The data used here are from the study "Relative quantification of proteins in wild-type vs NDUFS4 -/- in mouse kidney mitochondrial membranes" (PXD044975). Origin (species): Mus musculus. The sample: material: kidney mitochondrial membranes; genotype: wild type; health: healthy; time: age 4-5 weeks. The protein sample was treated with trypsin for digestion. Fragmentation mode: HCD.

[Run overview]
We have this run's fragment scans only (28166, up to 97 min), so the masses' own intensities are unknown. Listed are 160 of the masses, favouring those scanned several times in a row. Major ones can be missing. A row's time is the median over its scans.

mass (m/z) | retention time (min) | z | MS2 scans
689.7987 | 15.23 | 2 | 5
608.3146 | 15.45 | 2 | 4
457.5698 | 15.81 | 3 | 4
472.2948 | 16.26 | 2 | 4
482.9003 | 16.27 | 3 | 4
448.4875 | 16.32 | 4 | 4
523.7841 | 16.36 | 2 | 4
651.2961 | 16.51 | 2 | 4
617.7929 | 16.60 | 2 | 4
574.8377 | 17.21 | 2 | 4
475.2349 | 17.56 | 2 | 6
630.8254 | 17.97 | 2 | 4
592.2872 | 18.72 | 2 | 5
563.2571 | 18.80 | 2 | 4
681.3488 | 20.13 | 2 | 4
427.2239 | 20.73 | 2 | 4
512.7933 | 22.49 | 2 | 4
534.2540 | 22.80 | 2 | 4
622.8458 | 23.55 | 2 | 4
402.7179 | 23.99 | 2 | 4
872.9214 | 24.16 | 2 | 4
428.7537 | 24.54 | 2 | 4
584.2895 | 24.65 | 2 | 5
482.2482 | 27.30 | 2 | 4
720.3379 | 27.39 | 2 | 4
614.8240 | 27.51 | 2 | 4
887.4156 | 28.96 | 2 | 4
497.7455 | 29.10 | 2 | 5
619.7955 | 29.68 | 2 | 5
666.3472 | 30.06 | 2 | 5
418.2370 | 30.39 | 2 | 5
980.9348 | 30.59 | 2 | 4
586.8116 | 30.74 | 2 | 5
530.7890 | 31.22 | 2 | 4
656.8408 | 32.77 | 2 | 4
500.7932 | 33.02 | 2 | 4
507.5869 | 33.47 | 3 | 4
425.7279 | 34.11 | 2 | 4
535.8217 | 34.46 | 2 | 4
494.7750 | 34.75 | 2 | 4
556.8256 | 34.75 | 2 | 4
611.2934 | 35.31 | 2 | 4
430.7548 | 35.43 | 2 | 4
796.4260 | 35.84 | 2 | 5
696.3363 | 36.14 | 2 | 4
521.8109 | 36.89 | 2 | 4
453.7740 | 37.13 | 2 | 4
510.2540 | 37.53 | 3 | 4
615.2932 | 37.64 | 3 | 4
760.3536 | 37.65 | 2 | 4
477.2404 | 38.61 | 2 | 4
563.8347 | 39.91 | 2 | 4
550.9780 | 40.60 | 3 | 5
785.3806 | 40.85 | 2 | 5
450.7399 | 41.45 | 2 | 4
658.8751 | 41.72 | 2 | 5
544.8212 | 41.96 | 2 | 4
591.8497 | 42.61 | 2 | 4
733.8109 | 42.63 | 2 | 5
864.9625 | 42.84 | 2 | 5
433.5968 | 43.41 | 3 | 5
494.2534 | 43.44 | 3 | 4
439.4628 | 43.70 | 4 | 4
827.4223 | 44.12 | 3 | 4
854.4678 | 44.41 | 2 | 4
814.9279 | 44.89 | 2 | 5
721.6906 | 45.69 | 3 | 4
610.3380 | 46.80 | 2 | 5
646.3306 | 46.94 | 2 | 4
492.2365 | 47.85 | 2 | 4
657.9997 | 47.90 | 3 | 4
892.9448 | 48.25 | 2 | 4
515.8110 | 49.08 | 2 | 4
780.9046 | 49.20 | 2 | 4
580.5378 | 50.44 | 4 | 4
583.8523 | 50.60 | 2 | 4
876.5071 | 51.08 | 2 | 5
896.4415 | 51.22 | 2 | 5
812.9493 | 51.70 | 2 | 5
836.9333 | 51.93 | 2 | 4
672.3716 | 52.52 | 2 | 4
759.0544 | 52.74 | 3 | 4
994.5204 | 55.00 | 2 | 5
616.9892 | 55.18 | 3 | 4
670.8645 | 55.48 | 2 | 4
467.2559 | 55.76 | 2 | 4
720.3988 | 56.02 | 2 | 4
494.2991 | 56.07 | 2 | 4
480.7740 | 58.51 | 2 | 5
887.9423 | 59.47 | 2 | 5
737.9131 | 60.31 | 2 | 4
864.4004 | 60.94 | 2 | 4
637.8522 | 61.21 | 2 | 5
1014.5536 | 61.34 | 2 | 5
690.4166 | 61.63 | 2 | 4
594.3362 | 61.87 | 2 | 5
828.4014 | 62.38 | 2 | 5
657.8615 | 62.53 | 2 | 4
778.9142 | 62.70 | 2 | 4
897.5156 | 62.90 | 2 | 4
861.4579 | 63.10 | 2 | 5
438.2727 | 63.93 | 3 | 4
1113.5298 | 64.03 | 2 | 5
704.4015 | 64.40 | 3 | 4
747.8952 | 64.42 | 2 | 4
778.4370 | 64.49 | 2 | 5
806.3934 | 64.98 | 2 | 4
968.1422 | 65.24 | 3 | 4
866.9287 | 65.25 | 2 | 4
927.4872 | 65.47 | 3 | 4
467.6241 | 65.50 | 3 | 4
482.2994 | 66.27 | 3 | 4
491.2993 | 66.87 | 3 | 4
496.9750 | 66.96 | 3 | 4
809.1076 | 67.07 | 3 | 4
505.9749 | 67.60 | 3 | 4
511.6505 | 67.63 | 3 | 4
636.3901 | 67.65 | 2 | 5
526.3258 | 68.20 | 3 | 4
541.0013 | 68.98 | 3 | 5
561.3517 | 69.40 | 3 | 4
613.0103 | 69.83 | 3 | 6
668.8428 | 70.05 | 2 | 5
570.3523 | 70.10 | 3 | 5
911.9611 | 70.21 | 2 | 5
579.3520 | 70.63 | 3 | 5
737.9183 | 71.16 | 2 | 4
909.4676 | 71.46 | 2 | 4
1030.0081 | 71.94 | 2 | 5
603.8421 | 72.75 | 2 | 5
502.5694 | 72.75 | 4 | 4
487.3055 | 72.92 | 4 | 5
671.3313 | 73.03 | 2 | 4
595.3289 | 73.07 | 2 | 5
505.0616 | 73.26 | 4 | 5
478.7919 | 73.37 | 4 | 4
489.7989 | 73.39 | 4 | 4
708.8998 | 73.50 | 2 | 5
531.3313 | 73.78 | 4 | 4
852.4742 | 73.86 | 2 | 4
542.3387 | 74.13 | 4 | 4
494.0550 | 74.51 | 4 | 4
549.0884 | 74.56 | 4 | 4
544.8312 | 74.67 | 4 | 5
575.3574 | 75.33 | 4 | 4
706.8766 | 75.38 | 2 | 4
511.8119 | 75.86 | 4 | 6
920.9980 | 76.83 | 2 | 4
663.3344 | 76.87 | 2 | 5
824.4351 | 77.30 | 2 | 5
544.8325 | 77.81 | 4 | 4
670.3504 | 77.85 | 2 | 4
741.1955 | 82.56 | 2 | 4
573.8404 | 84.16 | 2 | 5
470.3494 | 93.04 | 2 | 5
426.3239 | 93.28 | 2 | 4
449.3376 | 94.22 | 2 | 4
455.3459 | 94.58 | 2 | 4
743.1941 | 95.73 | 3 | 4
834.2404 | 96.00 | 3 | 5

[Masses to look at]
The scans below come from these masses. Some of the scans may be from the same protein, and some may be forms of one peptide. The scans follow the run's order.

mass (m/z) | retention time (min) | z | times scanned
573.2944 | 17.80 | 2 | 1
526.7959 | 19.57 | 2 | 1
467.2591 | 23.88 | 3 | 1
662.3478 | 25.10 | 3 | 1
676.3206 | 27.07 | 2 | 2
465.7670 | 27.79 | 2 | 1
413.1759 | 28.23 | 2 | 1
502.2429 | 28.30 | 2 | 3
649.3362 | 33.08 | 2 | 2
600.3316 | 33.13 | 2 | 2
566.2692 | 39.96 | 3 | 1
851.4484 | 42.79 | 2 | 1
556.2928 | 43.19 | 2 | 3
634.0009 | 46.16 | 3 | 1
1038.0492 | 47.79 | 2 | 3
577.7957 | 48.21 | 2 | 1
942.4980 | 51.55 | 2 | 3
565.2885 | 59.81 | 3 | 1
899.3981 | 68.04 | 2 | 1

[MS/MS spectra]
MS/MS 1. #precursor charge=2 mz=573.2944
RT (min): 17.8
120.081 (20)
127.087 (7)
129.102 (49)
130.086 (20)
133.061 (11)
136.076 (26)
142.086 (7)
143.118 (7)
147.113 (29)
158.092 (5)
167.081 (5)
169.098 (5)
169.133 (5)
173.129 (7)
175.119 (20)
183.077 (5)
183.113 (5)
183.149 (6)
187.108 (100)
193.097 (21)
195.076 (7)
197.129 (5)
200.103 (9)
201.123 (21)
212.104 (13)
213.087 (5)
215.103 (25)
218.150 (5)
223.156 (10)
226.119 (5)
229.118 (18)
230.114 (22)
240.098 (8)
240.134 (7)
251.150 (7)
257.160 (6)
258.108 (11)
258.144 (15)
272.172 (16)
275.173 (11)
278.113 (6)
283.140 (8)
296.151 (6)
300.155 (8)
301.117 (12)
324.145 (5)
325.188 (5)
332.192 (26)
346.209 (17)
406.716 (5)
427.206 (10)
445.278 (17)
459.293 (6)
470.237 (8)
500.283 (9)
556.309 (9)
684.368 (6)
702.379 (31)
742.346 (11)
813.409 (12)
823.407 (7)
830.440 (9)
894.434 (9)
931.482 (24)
Call: DVTQEQLGGAK
Probability: 99%
Labelled peaks: 187.108 a2+, 129.102 y1-H2O+, 702.379 y7+, 147.113 y1+, 332.192 y4+, 215.103 b2+, 931.482 y9+, 230.114 internal TQ, 201.123 y2-NH3+, 130.086 y1-NH3+, 445.278 y5+, 258.144 y3-NH3+, 212.104 internal TQ-H2O, 813.409 y8-NH3+, 258.108 internal QE, 275.173 y3+, 830.440 y8+, 556.309 y6-NH3+, 240.098 internal QE-H2O, 257.160 y3-H2O+, 684.368 y7-H2O+, 218.150 y2+, 406.716 y8-H2O++

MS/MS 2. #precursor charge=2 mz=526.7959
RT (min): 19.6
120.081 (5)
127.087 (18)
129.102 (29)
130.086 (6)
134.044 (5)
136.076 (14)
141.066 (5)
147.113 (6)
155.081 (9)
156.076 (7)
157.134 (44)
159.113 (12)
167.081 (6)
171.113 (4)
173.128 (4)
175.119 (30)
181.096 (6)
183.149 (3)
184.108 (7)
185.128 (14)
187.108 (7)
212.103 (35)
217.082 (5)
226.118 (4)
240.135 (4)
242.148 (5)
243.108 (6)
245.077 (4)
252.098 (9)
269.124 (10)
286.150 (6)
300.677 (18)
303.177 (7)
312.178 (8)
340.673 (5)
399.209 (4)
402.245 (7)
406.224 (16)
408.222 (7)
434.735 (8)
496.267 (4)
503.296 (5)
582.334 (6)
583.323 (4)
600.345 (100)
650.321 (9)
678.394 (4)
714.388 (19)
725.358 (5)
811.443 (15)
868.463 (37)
Call: ALGPNPTVQR
Probability: 99%
Labelled peaks: 600.345 y5+, 157.134 a2+, 868.463 y8+, 212.103 internal PN, 175.119 y1+, 714.388 y6+, 127.087 internal GP-CO, 300.677 y5++, 406.224 y7++, 811.443 y7+, 185.128 b2+, 269.124 internal GPN, 155.081 internal GP, 434.735 y8++, 303.177 y2+, 184.108 internal PN-CO, 402.245 y3+, 582.334 y5-H2O+, 286.150 y2-NH3+, 242.148 b3+, 503.296 y4+, 171.113 internal LG, 583.323 y5-NH3+

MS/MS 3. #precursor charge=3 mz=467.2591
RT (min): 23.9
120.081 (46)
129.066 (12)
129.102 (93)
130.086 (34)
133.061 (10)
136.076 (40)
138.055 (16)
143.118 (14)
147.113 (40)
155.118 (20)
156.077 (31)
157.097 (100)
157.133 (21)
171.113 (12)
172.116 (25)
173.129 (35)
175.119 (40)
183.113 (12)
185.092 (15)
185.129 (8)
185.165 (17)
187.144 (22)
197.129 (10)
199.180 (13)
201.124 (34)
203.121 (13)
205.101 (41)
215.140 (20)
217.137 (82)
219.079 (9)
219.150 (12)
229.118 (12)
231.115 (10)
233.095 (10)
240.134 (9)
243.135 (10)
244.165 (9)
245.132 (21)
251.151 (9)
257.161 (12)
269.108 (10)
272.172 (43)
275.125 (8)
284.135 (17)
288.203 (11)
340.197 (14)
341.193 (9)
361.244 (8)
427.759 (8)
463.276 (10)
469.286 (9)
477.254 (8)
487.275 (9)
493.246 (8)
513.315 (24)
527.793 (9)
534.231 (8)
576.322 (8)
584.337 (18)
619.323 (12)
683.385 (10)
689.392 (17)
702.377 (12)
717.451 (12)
Call: TMLEAHKLDTIK
Probability: 90%
Labelled peaks: 129.102 y1-H2O+, 205.101 a2+, 147.113 y1+, 130.086 y1-NH3+, 584.337 y10++, 717.451 y6+, 233.095 b2+, 463.276 y8++, 527.793 y9++, 427.759 y7++, 361.244 y3+

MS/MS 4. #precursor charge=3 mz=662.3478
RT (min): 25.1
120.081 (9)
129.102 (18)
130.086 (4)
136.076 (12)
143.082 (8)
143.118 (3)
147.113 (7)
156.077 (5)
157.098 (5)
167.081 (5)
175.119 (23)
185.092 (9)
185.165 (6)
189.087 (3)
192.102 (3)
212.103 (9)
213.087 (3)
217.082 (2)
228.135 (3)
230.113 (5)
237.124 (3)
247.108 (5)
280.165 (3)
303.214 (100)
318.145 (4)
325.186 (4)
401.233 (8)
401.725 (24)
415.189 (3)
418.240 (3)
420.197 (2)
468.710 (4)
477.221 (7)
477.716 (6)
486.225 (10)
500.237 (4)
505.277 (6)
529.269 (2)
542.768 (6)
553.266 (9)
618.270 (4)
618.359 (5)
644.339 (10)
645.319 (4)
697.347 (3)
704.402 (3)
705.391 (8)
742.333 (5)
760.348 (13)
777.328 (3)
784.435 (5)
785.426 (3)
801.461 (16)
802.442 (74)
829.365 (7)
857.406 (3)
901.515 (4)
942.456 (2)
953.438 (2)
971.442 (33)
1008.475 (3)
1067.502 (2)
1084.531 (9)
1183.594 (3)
Call: AASGTKEDPNLVPSISN(deam)KR
Probability: 90%
Labelled peaks: 303.214 y2+, 802.442 y7+, 971.442 b10+, 401.725 y7++, 175.119 y1+, 760.348 b8+, 486.225 b10++, 1084.531 b11+, 185.092 internal PS, 212.103 b3-H2O+, 143.082 b2+, 705.391 y6+, 477.221 b10-H2O++, 542.768 b11++, 477.716 b10-NH3++, 505.277 y4+, 618.359 y5+, 742.333 b8-H2O+, 784.435 y7-H2O+, 230.113 b3+, 167.081 internal PS-H2O, 157.098 internal PS-CO, 645.319 b7+, 500.237 internal PSISN(deam), 901.515 y8+, 325.186 internal PNL, 1183.594 b12+, 785.426 y7-NH3+, 228.135 internal NL, 418.240 y3+, 857.406 b9+, 213.087 internal DP, 420.197 b9-H2O++, 953.438 b10-H2O+, 1067.502 b11-NH3+

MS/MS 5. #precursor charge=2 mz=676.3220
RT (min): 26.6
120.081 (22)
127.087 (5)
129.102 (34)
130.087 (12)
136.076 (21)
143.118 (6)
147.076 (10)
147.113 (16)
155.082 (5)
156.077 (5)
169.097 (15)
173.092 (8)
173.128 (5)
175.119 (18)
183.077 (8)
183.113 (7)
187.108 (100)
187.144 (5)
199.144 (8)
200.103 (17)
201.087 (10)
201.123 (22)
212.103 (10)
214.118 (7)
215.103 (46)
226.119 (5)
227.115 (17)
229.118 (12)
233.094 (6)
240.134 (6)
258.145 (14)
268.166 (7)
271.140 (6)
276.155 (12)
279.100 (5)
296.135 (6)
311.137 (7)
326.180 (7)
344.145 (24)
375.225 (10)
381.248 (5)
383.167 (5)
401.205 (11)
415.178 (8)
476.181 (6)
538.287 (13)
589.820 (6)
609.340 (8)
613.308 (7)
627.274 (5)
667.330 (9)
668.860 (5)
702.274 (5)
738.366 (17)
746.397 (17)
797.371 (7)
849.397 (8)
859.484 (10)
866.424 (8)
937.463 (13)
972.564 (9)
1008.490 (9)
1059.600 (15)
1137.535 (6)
Call: DVEAAQAEYVEK
Probability: 99%
Labelled peaks: 187.108 a2+, 215.103 b2+, 129.102 y1-H2O+, 344.145 b3+, 201.123 internal VE-CO, 136.076 Y immonium, 738.366 y6+, 200.103 internal AQ, 147.113 y1+, 258.145 y2-H2O+, 538.287 y4+, 937.463 y8+, 229.118 internal VE, 276.155 y2+, 130.087 y1-NH3+, 201.087 internal EA, 375.225 y3+, 1008.490 y9+, 667.330 y5+, 849.397 y7-NH3+, 183.077 internal EA-H2O, 415.178 b4+, 173.092 internal EA-CO, 866.424 y7+, 271.140 internal AAQ, 1137.535 y10+

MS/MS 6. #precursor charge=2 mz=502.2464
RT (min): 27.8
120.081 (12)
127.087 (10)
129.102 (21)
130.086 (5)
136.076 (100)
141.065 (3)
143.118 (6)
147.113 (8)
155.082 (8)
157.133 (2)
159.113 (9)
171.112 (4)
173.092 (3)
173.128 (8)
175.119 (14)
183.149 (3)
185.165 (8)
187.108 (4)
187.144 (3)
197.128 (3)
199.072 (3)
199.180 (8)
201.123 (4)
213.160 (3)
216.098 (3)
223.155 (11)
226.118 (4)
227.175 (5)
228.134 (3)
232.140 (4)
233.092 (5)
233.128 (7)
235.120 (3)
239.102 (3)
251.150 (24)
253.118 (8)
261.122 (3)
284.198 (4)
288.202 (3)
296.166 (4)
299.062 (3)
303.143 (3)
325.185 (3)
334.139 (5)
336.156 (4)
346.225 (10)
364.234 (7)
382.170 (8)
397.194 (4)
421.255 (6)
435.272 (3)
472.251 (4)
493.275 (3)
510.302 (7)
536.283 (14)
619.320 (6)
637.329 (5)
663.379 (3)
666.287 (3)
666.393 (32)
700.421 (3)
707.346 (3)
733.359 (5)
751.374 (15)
Call: HLLGDTNYA
Probability: 99%
Labelled peaks: 136.076 Y immonium, 251.150 b2+, 751.374 b7+, 536.283 b5+, 223.155 a2+, 346.225 b3-H2O+, 199.180 internal LL-CO, 253.118 y2+, 364.234 b3+, 619.320 b6-H2O+, 143.118 internal LG-CO, 421.255 b4+, 733.359 b7-H2O+, 227.175 internal LL, 637.329 b6+, 171.112 internal LG, 284.198 internal LLG, 216.098 internal TN

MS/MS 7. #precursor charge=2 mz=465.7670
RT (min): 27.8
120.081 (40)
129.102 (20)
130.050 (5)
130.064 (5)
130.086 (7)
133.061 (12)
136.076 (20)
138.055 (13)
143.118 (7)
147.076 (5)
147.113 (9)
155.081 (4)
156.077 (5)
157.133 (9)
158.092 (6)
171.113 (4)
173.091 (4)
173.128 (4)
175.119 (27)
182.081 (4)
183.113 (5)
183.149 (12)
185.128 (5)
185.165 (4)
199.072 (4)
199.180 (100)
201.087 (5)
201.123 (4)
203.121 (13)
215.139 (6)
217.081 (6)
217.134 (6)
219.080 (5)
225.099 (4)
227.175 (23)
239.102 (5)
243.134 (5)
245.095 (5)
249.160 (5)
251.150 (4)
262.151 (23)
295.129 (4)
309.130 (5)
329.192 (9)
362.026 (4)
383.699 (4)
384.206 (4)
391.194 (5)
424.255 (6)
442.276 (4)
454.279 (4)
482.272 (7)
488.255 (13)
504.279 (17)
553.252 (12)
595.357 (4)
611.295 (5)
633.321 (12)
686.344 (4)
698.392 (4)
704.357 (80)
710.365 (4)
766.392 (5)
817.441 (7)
Call: LIAELESR
Probability: 99%
Labelled peaks: 199.180 a2+, 704.357 y6+, 175.119 y1+, 227.175 b2+, 262.151 y2+, 504.279 y4+, 633.321 y5+, 157.133 internal IA-CO, 817.441 y7+, 217.081 internal ES, 158.092 y1-NH3+, 215.139 internal EL-CO, 243.134 internal EL, 201.087 internal AE, 391.194 y3+, 185.128 internal IA, 199.072 internal ES-H2O, 686.344 y6-H2O+, 173.091 internal AE-CO

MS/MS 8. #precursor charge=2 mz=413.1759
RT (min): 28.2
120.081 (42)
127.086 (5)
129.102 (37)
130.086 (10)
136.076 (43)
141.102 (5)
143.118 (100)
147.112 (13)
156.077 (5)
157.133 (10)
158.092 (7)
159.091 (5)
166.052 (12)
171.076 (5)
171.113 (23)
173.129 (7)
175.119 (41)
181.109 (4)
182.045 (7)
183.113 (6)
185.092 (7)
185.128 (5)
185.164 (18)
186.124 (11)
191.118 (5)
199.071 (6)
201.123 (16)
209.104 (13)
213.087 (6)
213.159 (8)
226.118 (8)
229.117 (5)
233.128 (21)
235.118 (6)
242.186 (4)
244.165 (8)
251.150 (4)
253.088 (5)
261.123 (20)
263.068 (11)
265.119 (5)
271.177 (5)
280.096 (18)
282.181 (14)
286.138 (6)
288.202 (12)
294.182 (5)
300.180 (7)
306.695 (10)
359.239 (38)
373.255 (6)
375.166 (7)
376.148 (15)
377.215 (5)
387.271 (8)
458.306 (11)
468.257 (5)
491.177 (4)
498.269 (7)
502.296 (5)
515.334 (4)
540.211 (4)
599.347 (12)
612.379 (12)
Call: GLDPYNM(ox)
Probability: 35%
Labelled peaks: 143.118 a2+, 136.076 Y immonium, 171.113 b2+, 280.096 y2+, 376.148 internal DPY, 166.052 y1+, 263.068 y2-NH3+, 375.166 internal PYN, 286.138 b3+, 540.211 y4+

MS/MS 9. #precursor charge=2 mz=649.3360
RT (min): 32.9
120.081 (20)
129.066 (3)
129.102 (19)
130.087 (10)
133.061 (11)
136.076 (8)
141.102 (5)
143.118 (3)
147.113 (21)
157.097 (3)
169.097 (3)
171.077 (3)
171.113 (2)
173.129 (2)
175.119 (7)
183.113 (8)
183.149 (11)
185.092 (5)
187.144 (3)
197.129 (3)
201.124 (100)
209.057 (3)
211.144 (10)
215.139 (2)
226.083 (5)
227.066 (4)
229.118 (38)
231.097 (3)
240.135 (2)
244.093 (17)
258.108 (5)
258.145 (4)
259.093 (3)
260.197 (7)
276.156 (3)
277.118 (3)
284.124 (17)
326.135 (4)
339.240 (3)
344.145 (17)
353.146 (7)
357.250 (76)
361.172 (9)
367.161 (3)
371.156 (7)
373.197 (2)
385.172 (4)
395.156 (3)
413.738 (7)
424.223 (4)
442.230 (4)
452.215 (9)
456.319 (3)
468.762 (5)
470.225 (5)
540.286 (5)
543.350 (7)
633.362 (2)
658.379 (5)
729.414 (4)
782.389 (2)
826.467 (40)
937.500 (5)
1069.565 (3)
Call: DLDQPADSVPLK
Probability: 99%
Labelled peaks: 201.124 a2+, 357.250 y3+, 826.467 y8+, 229.118 b2+, 147.113 y1+, 129.102 y1-H2O+, 344.145 b3+, 284.124 internal PAD, 244.093 internal DQ, 183.149 internal PL-CO, 130.087 y1-NH3+, 211.144 internal PL, 413.738 y8++, 543.350 y5+, 371.156 internal PADS, 260.197 y2+, 468.762 y9-H2O++, 470.225 internal PADSV, 141.102 internal PA-CO, 937.500 y9-NH3+, 658.379 y6+, 729.414 y7+, 326.135 b3-H2O+, 456.319 y4+, 169.097 internal PA, 339.240 y3-H2O+, 197.129 internal VP

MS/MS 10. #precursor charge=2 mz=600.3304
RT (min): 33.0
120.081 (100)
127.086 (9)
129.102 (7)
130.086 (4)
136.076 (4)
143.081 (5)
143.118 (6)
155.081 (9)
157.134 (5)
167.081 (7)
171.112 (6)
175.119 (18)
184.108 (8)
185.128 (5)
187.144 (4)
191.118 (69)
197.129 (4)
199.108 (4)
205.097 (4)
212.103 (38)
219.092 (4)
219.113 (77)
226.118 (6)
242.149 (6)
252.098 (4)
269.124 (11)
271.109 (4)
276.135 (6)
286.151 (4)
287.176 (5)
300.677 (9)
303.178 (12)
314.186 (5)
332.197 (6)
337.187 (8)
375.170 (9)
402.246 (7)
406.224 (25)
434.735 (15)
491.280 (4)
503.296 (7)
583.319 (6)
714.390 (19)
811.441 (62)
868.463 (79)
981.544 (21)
Relative to scan 2, the neutral mass is about 147.07 Da heavier. Recurring here: that scan's y3+, y4+, y5++, y6+, y7+, y7++, y8+ and y8++. Shifted by that mass: scan 2's b2+ to 332.197 (b3+ here).
Call: FALGPNPTVQR
Probability: 99%
Labelled peaks: 120.081 F immonium, 868.463 y8+, 219.113 b2+, 191.118 a2+, 811.441 y7+, 212.103 internal PN, 406.224 y7++, 981.544 y9+, 714.390 y6+, 175.119 y1+, 434.735 y8++, 303.178 y2+, 269.124 internal GPN, 300.677 y5++, 127.086 internal GP-CO, 155.081 internal GP, 184.108 internal PN-CO, 402.246 y3+, 503.296 y4+, 332.197 b3+, 171.112 internal LG, 583.319 y5-NH3+, 143.118 internal LG-CO, 242.149 internal ALG, 185.128 internal AL, 314.186 b3-H2O+, 157.134 internal AL-CO, 491.280 y9++, 286.151 y2-NH3+, 199.108 internal PT

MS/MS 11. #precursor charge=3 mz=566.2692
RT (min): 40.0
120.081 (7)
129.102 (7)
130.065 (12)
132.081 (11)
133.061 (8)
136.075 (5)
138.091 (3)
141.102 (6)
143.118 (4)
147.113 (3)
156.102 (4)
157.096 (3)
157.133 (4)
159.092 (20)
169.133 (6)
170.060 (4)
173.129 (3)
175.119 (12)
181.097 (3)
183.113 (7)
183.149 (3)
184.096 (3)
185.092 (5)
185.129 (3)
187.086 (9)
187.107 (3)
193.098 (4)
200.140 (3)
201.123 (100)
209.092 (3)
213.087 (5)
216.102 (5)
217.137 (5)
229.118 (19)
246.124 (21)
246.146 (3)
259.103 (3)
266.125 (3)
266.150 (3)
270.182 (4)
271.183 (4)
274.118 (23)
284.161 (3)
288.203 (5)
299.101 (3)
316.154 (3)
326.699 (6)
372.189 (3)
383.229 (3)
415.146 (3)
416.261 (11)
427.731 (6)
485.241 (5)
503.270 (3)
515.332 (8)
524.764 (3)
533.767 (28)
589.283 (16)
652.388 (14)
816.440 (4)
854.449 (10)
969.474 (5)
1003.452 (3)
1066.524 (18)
Call: DLSWEPDSDHVQLR
Probability: 99%
Labelled peaks: 201.123 a2+, 533.767 y9++, 274.118 internal SW, 246.124 internal SW-CO, 159.092 W immonium, 229.118 b2+, 1066.524 y9+, 589.283 y10-H2O++, 652.388 y5+, 175.119 y1+, 416.261 y3+, 854.449 y7+, 515.332 y4+, 427.731 y7++, 326.699 y5++, 288.203 y2+, 969.474 y8+, 485.241 y8++, 213.087 internal PD, 185.092 internal PD-CO, 524.764 y9-H2O++, 415.146 internal PDSD, 316.154 b3+

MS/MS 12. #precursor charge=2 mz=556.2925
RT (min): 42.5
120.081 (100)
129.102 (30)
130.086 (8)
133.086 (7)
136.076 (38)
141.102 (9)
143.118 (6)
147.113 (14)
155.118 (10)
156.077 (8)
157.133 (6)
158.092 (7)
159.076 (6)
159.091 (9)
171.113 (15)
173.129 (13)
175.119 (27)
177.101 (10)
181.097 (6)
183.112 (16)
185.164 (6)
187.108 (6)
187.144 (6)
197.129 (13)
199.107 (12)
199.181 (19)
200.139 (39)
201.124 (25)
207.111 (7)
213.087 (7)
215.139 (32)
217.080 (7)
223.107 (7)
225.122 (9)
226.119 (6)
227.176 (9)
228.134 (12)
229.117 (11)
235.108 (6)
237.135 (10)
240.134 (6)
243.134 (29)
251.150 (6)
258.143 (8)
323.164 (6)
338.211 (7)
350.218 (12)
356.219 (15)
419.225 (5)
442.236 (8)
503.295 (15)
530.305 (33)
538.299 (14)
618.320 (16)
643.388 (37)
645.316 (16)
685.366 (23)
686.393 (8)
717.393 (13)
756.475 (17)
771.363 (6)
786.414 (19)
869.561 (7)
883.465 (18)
Call: IDPTFYLSR
Probability: 99%
Labelled peaks: 120.081 F immonium, 136.076 Y immonium, 175.119 y1+, 201.124 a2+, 685.366 y5+, 786.414 y6+, 883.465 y7+, 538.299 y4+, 229.117 b2+, 442.236 y7++, 158.092 y1-NH3+

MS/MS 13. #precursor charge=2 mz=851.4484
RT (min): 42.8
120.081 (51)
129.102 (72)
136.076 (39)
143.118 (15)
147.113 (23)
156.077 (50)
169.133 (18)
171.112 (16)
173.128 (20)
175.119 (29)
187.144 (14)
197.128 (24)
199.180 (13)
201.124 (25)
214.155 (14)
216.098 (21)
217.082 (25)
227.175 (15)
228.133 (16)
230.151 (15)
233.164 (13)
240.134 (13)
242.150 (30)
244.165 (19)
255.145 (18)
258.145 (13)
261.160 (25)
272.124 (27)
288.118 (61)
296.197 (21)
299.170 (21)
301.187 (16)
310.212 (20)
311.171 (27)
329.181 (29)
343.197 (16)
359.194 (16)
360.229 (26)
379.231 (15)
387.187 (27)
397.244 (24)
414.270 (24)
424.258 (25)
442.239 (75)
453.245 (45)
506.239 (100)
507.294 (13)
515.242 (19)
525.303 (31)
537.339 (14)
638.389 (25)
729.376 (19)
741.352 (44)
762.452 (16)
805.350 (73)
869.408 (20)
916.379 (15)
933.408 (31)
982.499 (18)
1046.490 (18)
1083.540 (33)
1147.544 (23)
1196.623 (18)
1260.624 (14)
Call: AGSLLLTIQPSDPM(ox)SR
Probability: 99%
Labelled peaks: 506.239 y4+, 442.239 y4-CH4SO+, 805.350 y7+, 741.352 y7-CH4SO+, 1083.540 y10-CH4SO+, 933.408 y8+, 329.181 b4+, 175.119 y1+, 311.171 b4-H2O+, 638.389 b7-H2O+, 424.258 b5-H2O+, 1147.544 y10+, 216.098 b3+, 869.408 y8-CH4SO+, 515.242 y9-NH3++, 1046.490 y9+, 1196.623 y11-CH4SO+, 982.499 y9-CH4SO+, 301.187 a4+, 343.197 internal TIQ, 916.379 y8-NH3+, 1260.624 y11+, 537.339 b6-H2O+, 240.134 internal GSL-H2O, 258.145 internal GSL

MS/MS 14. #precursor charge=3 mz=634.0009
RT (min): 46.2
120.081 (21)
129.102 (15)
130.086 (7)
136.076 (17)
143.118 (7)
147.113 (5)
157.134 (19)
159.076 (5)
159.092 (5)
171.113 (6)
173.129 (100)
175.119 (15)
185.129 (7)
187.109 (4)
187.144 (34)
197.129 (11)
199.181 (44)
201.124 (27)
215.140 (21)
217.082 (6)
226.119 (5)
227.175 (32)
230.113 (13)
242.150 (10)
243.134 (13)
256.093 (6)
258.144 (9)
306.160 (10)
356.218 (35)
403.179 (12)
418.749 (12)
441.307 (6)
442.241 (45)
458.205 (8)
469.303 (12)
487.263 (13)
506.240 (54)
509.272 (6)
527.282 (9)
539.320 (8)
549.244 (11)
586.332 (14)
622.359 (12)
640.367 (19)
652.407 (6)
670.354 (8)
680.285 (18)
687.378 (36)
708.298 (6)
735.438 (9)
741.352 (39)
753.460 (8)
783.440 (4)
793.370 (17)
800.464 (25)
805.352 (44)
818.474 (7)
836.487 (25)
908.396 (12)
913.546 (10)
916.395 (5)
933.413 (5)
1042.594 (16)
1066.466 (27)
Relative to scan 13, this peptide measures about 198.10 Da heavier. Shared peaks include that scan's y1+, y4+, y7+ and y8+. Moved by the same mass: scan 13's b4+ to 527.282 (b6+ here).
Call: TPAGSLLLTIQPSDPM(ox)SR
Probability: 90%
Labelled peaks: 506.240 y4+, 442.241 y4-CH4SO+, 805.352 y7+, 741.352 y7-CH4SO+, 836.487 b9-H2O+, 640.367 b7+, 175.119 y1+, 622.359 b7-H2O+, 403.179 y7++, 242.150 a3+, 527.282 b6+, 735.438 b8-H2O+, 258.144 internal GSL, 539.320 internal PAGSLL, 458.205 y8-H2O++, 708.298 y6+, 509.272 b6-H2O+, 441.307 internal LLLT, 171.113 a2+, 933.413 y8+, 226.119 internal PAG

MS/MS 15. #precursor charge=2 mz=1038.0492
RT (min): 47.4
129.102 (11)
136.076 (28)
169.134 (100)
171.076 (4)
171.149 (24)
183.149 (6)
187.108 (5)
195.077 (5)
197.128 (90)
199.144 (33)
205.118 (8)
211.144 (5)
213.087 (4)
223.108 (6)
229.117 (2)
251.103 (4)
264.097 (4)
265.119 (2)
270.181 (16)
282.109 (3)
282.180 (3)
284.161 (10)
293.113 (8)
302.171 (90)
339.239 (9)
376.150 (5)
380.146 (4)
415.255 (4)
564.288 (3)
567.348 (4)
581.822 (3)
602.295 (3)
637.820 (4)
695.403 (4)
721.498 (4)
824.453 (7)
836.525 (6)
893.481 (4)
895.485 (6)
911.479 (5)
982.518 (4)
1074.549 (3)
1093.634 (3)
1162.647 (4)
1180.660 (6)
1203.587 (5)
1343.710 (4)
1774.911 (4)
Call: VVAPLKLDQESYETSIPVS
Probability: 99%
Labelled peaks: 169.134 internal PV-CO, 302.171 y3+, 197.128 internal PV, 199.144 b2+, 136.076 Y immonium, 171.149 a2+, 270.181 b3+, 284.161 y3-H2O+, 339.239 internal PLK, 293.113 internal YE, 205.118 y2+, 836.525 b8+, 223.108 internal SY-CO, 1180.660 b11+, 183.149 internal PL-CO, 187.108 y2-H2O+, 211.144 internal PL, 251.103 internal SY, 1343.710 b12+, 415.255 y4+, 721.498 b7+, 567.348 internal PLKLD, 1162.647 b11-H2O+, 380.146 internal ESY, 1093.634 b10+, 282.180 internal APL, 581.822 b11-H2O++, 265.119 internal YE-CO, 229.117 internal LD

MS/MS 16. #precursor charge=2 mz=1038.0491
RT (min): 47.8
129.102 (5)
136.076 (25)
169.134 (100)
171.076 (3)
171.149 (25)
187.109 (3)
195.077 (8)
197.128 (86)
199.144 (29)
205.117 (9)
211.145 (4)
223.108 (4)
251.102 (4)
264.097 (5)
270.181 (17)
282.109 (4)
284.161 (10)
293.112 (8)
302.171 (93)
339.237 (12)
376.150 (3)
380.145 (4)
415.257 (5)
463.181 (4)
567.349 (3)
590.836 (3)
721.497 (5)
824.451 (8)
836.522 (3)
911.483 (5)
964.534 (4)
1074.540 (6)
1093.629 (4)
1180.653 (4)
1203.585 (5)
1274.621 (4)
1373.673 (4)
Same precursor as scan 15 and at about the same time. Recurring here: scan 15's b3+, b7+, b8+, b10+, b11+, y2+, y3+ and y4+.
Call: VVAPLKLDQESYETSIPVS
Probability: 99%
Labelled peaks: 169.134 internal PV-CO, 302.171 y3+, 197.128 internal PV, 199.144 b2+, 136.076 Y immonium, 171.149 a2+, 270.181 b3+, 339.237 internal PLK, 284.161 y3-H2O+, 205.117 y2+, 293.112 internal YE, 721.497 b7+, 415.257 y4+, 251.102 internal SY, 1180.653 b11+, 223.108 internal SY-CO, 1093.629 b10+, 211.145 internal PL, 380.145 internal ESY, 567.349 internal PLKLD, 590.836 b11++, 836.522 b8+, 187.109 y2-H2O+

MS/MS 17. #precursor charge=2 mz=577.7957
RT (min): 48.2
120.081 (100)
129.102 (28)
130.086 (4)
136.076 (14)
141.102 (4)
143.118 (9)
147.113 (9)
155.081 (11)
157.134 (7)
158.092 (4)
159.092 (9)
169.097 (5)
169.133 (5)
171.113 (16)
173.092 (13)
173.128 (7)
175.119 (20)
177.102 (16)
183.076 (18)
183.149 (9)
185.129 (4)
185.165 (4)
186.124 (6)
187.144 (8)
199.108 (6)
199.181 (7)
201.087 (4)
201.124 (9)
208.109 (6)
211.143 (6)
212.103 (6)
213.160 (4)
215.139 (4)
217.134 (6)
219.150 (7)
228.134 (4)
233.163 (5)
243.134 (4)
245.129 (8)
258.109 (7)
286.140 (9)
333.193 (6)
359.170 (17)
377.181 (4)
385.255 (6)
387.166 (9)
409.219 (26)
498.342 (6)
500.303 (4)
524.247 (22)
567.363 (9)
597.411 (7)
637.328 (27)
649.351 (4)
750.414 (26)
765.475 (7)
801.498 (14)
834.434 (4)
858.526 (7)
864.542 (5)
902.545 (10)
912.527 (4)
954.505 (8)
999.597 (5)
Call: EAGFLIDSFR
Probability: 99%
Labelled peaks: 120.081 F immonium, 637.328 y5+, 750.414 y6+, 409.219 y3+, 524.247 y4+, 175.119 y1+, 183.076 b2-H2O+, 173.092 a2+, 387.166 b4-H2O+, 954.505 y8+, 258.109 b3+, 201.087 b2+, 158.092 y1-NH3+

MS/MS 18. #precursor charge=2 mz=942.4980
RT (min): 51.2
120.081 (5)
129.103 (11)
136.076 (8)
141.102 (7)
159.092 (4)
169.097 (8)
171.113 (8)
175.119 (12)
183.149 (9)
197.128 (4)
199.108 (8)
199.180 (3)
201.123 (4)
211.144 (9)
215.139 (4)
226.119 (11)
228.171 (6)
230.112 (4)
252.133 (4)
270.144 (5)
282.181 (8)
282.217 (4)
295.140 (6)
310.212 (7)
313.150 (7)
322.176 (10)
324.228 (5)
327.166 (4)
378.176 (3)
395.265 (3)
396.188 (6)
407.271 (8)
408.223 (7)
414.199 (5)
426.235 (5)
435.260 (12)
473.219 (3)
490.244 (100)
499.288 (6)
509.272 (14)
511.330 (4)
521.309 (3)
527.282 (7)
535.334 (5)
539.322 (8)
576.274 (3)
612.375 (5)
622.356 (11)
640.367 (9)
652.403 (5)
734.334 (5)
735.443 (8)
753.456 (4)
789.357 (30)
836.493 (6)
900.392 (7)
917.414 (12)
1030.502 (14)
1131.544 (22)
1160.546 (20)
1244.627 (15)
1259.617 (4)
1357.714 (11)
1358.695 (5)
Against scan 14, this peptide measures about 16.00 Da lighter. Shared peaks include that scan's b6+, b7+ and y1+. Moved by the same mass: scan 14's y4+ to 490.244, y7+ to 789.357, y8+ to 917.414.
Call: TPAGSLLLTIQPSDPMSR
Probability: 99%
Labelled peaks: 490.244 y4+, 789.357 y7+, 1131.544 y10+, 1244.627 y11+, 509.272 b6-H2O+, 1030.502 y9+, 175.119 y1+, 917.414 y8+, 622.356 b7-H2O+, 1357.714 y12+, 226.119 internal QP, 640.367 b7+, 169.097 internal PA, 199.108 b2+, 171.113 a2+, 735.443 b8-H2O+, 539.322 internal PAGSLL, 900.392 y8-NH3+, 527.282 b6+, 313.150 internal QPS, 141.102 internal PA-CO, 396.188 b5-H2O+, 836.493 b9-H2O+, 295.140 internal QPS-H2O, 499.288 a6+, 426.235 internal IQPS, 270.144 b3+, 414.199 b5+, 612.375 a7+, 201.123 internal SL, 753.456 b8+, 215.139 internal LT, 327.166 b4+, 252.133 b3-H2O+, 197.128 internal LT-H2O, 473.219 y4-NH3+

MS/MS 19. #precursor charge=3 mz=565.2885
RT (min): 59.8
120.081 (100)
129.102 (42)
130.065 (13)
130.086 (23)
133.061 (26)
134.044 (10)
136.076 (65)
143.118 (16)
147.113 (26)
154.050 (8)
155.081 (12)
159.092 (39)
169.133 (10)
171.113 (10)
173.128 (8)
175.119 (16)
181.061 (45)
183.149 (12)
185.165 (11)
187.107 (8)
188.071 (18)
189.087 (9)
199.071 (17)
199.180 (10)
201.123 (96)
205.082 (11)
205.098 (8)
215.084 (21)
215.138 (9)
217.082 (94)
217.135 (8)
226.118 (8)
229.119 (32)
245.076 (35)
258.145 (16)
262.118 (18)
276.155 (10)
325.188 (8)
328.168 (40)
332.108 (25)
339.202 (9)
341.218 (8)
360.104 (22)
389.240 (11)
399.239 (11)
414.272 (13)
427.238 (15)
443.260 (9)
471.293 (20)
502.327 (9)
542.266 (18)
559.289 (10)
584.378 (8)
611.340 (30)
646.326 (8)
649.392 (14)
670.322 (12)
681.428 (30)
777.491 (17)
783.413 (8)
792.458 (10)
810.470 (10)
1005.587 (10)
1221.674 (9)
Call: DEDISEDIKFLLEK
Probability: 99%
Labelled peaks: 120.081 F immonium, 217.082 a2+, 129.102 y1-H2O+, 245.076 b2+, 611.340 y10++, 147.113 y1+, 332.108 a3+, 130.086 y1-NH3+, 360.104 b3+, 777.491 y6+, 258.145 y2-H2O+, 649.392 y5+, 389.240 y3+, 276.155 y2+, 559.289 p-H2O+++, 1221.674 y10+, 502.327 y4+

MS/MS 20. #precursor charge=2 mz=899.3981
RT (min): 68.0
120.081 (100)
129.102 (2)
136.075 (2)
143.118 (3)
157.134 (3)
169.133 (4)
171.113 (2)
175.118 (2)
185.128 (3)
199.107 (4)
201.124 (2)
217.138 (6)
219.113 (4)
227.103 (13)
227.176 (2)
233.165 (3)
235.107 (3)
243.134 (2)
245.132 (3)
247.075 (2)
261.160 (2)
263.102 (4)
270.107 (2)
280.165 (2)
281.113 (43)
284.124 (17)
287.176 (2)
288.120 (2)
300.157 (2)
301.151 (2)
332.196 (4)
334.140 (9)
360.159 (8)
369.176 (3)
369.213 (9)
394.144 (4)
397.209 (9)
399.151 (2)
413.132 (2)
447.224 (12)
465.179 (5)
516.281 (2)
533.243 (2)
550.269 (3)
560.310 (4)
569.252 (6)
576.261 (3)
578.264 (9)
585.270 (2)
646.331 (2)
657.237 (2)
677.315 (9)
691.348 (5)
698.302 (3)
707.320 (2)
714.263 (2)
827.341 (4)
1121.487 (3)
Call: LMDFAIEEGDPEGIFD
Probability: 80%
Labelled peaks: 120.081 F immonium, 281.113 y2+, 284.124 internal PEG, 227.103 internal PE, 447.224 internal DFAI, 677.315 y6+, 397.209 internal PEGI, 334.140 internal DFA, 578.264 b5+, 360.159 b3+, 217.138 a2+, 465.179 internal MDFA, 691.348 b6+, 199.107 internal PE-CO, 263.102 y2-H2O+, 394.144 internal MDF, 332.196 internal FAI, 219.113 internal FA, 143.118 internal GI-CO, 185.128 internal AI, 550.269 a5+, 245.132 b2+, 1121.487 b10+, 233.165 internal IF-CO, 157.134 internal AI-CO, 399.151 internal EGDP, 243.134 internal IE, 261.160 internal IF, 247.075 internal MD, 270.107 internal GDP, 171.113 internal GI, 300.157 internal EGI

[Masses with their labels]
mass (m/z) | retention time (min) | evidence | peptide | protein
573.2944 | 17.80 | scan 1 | DVTQEQLGGAK | Pccb
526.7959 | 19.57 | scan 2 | ALGPNPTVQR | Cdh16
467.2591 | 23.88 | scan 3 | TMLEAHKLDTIK | Mcur1
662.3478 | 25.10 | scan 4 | AASGTKEDPNLVPSISN(deam)KR | Cox5b
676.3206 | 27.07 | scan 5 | DVEAAQAEYVEK | Pccb
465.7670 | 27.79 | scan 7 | LIAELESR | Surf1
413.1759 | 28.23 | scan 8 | GLDPYNM(ox) (only a guess) | Cox5b, if the peptide is right
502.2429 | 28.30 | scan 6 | HLLGDTNYA | Pccb
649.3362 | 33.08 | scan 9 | DLDQPADSVPLK | Cdh16
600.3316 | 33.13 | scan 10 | FALGPNPTVQR | Cdh16
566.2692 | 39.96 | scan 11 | DLSWEPDSDHVQLR | Cdh16
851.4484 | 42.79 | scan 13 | AGSLLLTIQPSDPM(ox)SR | Cdh16
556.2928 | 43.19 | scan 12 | IDPTFYLSR | Cyp2a4 (or a close relative)
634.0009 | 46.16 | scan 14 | TPAGSLLLTIQPSDPM(ox)SR | Cdh16
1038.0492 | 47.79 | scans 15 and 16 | VVAPLKLDQESYETSIPVS | Cdh16
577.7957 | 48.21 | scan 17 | EAGFLIDSFR | Cyp2a4 (or a close relative)
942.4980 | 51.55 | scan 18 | TPAGSLLLTIQPSDPMSR | Cdh16
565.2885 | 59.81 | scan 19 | DEDISEDIKFLLEK | Atp6v1h
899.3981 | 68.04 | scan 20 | LMDFAIEEGDPEGIFD (uncertain) | Cdh16, if the peptide is right

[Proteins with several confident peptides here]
- Scans 1, 5 and 6: 3 peptides of Propionyl-CoA carboxylase beta chain, mitochondrial (Pccb, Q99MN9). These scans cover residues 240-250, 448-456 and 480-491 of its 541 residues.
- Scans 2, 9, 10, 11, 13, 14, 15, 16 and 18: 7 peptides of Cadherin-16 (Cdh16, O88338). These scans cover residues 502-515, 560-596, 706-716 and 816-827 of its 830 residues. Scan 20 may belong here too.
- Scans 12 and 17: 2 peptides of Cytochrome P450 2A4 (Cyp2a4, P15392). These scans cover residues 152-161 and 168-176 of its 494 residues. Each could also come from a close relative.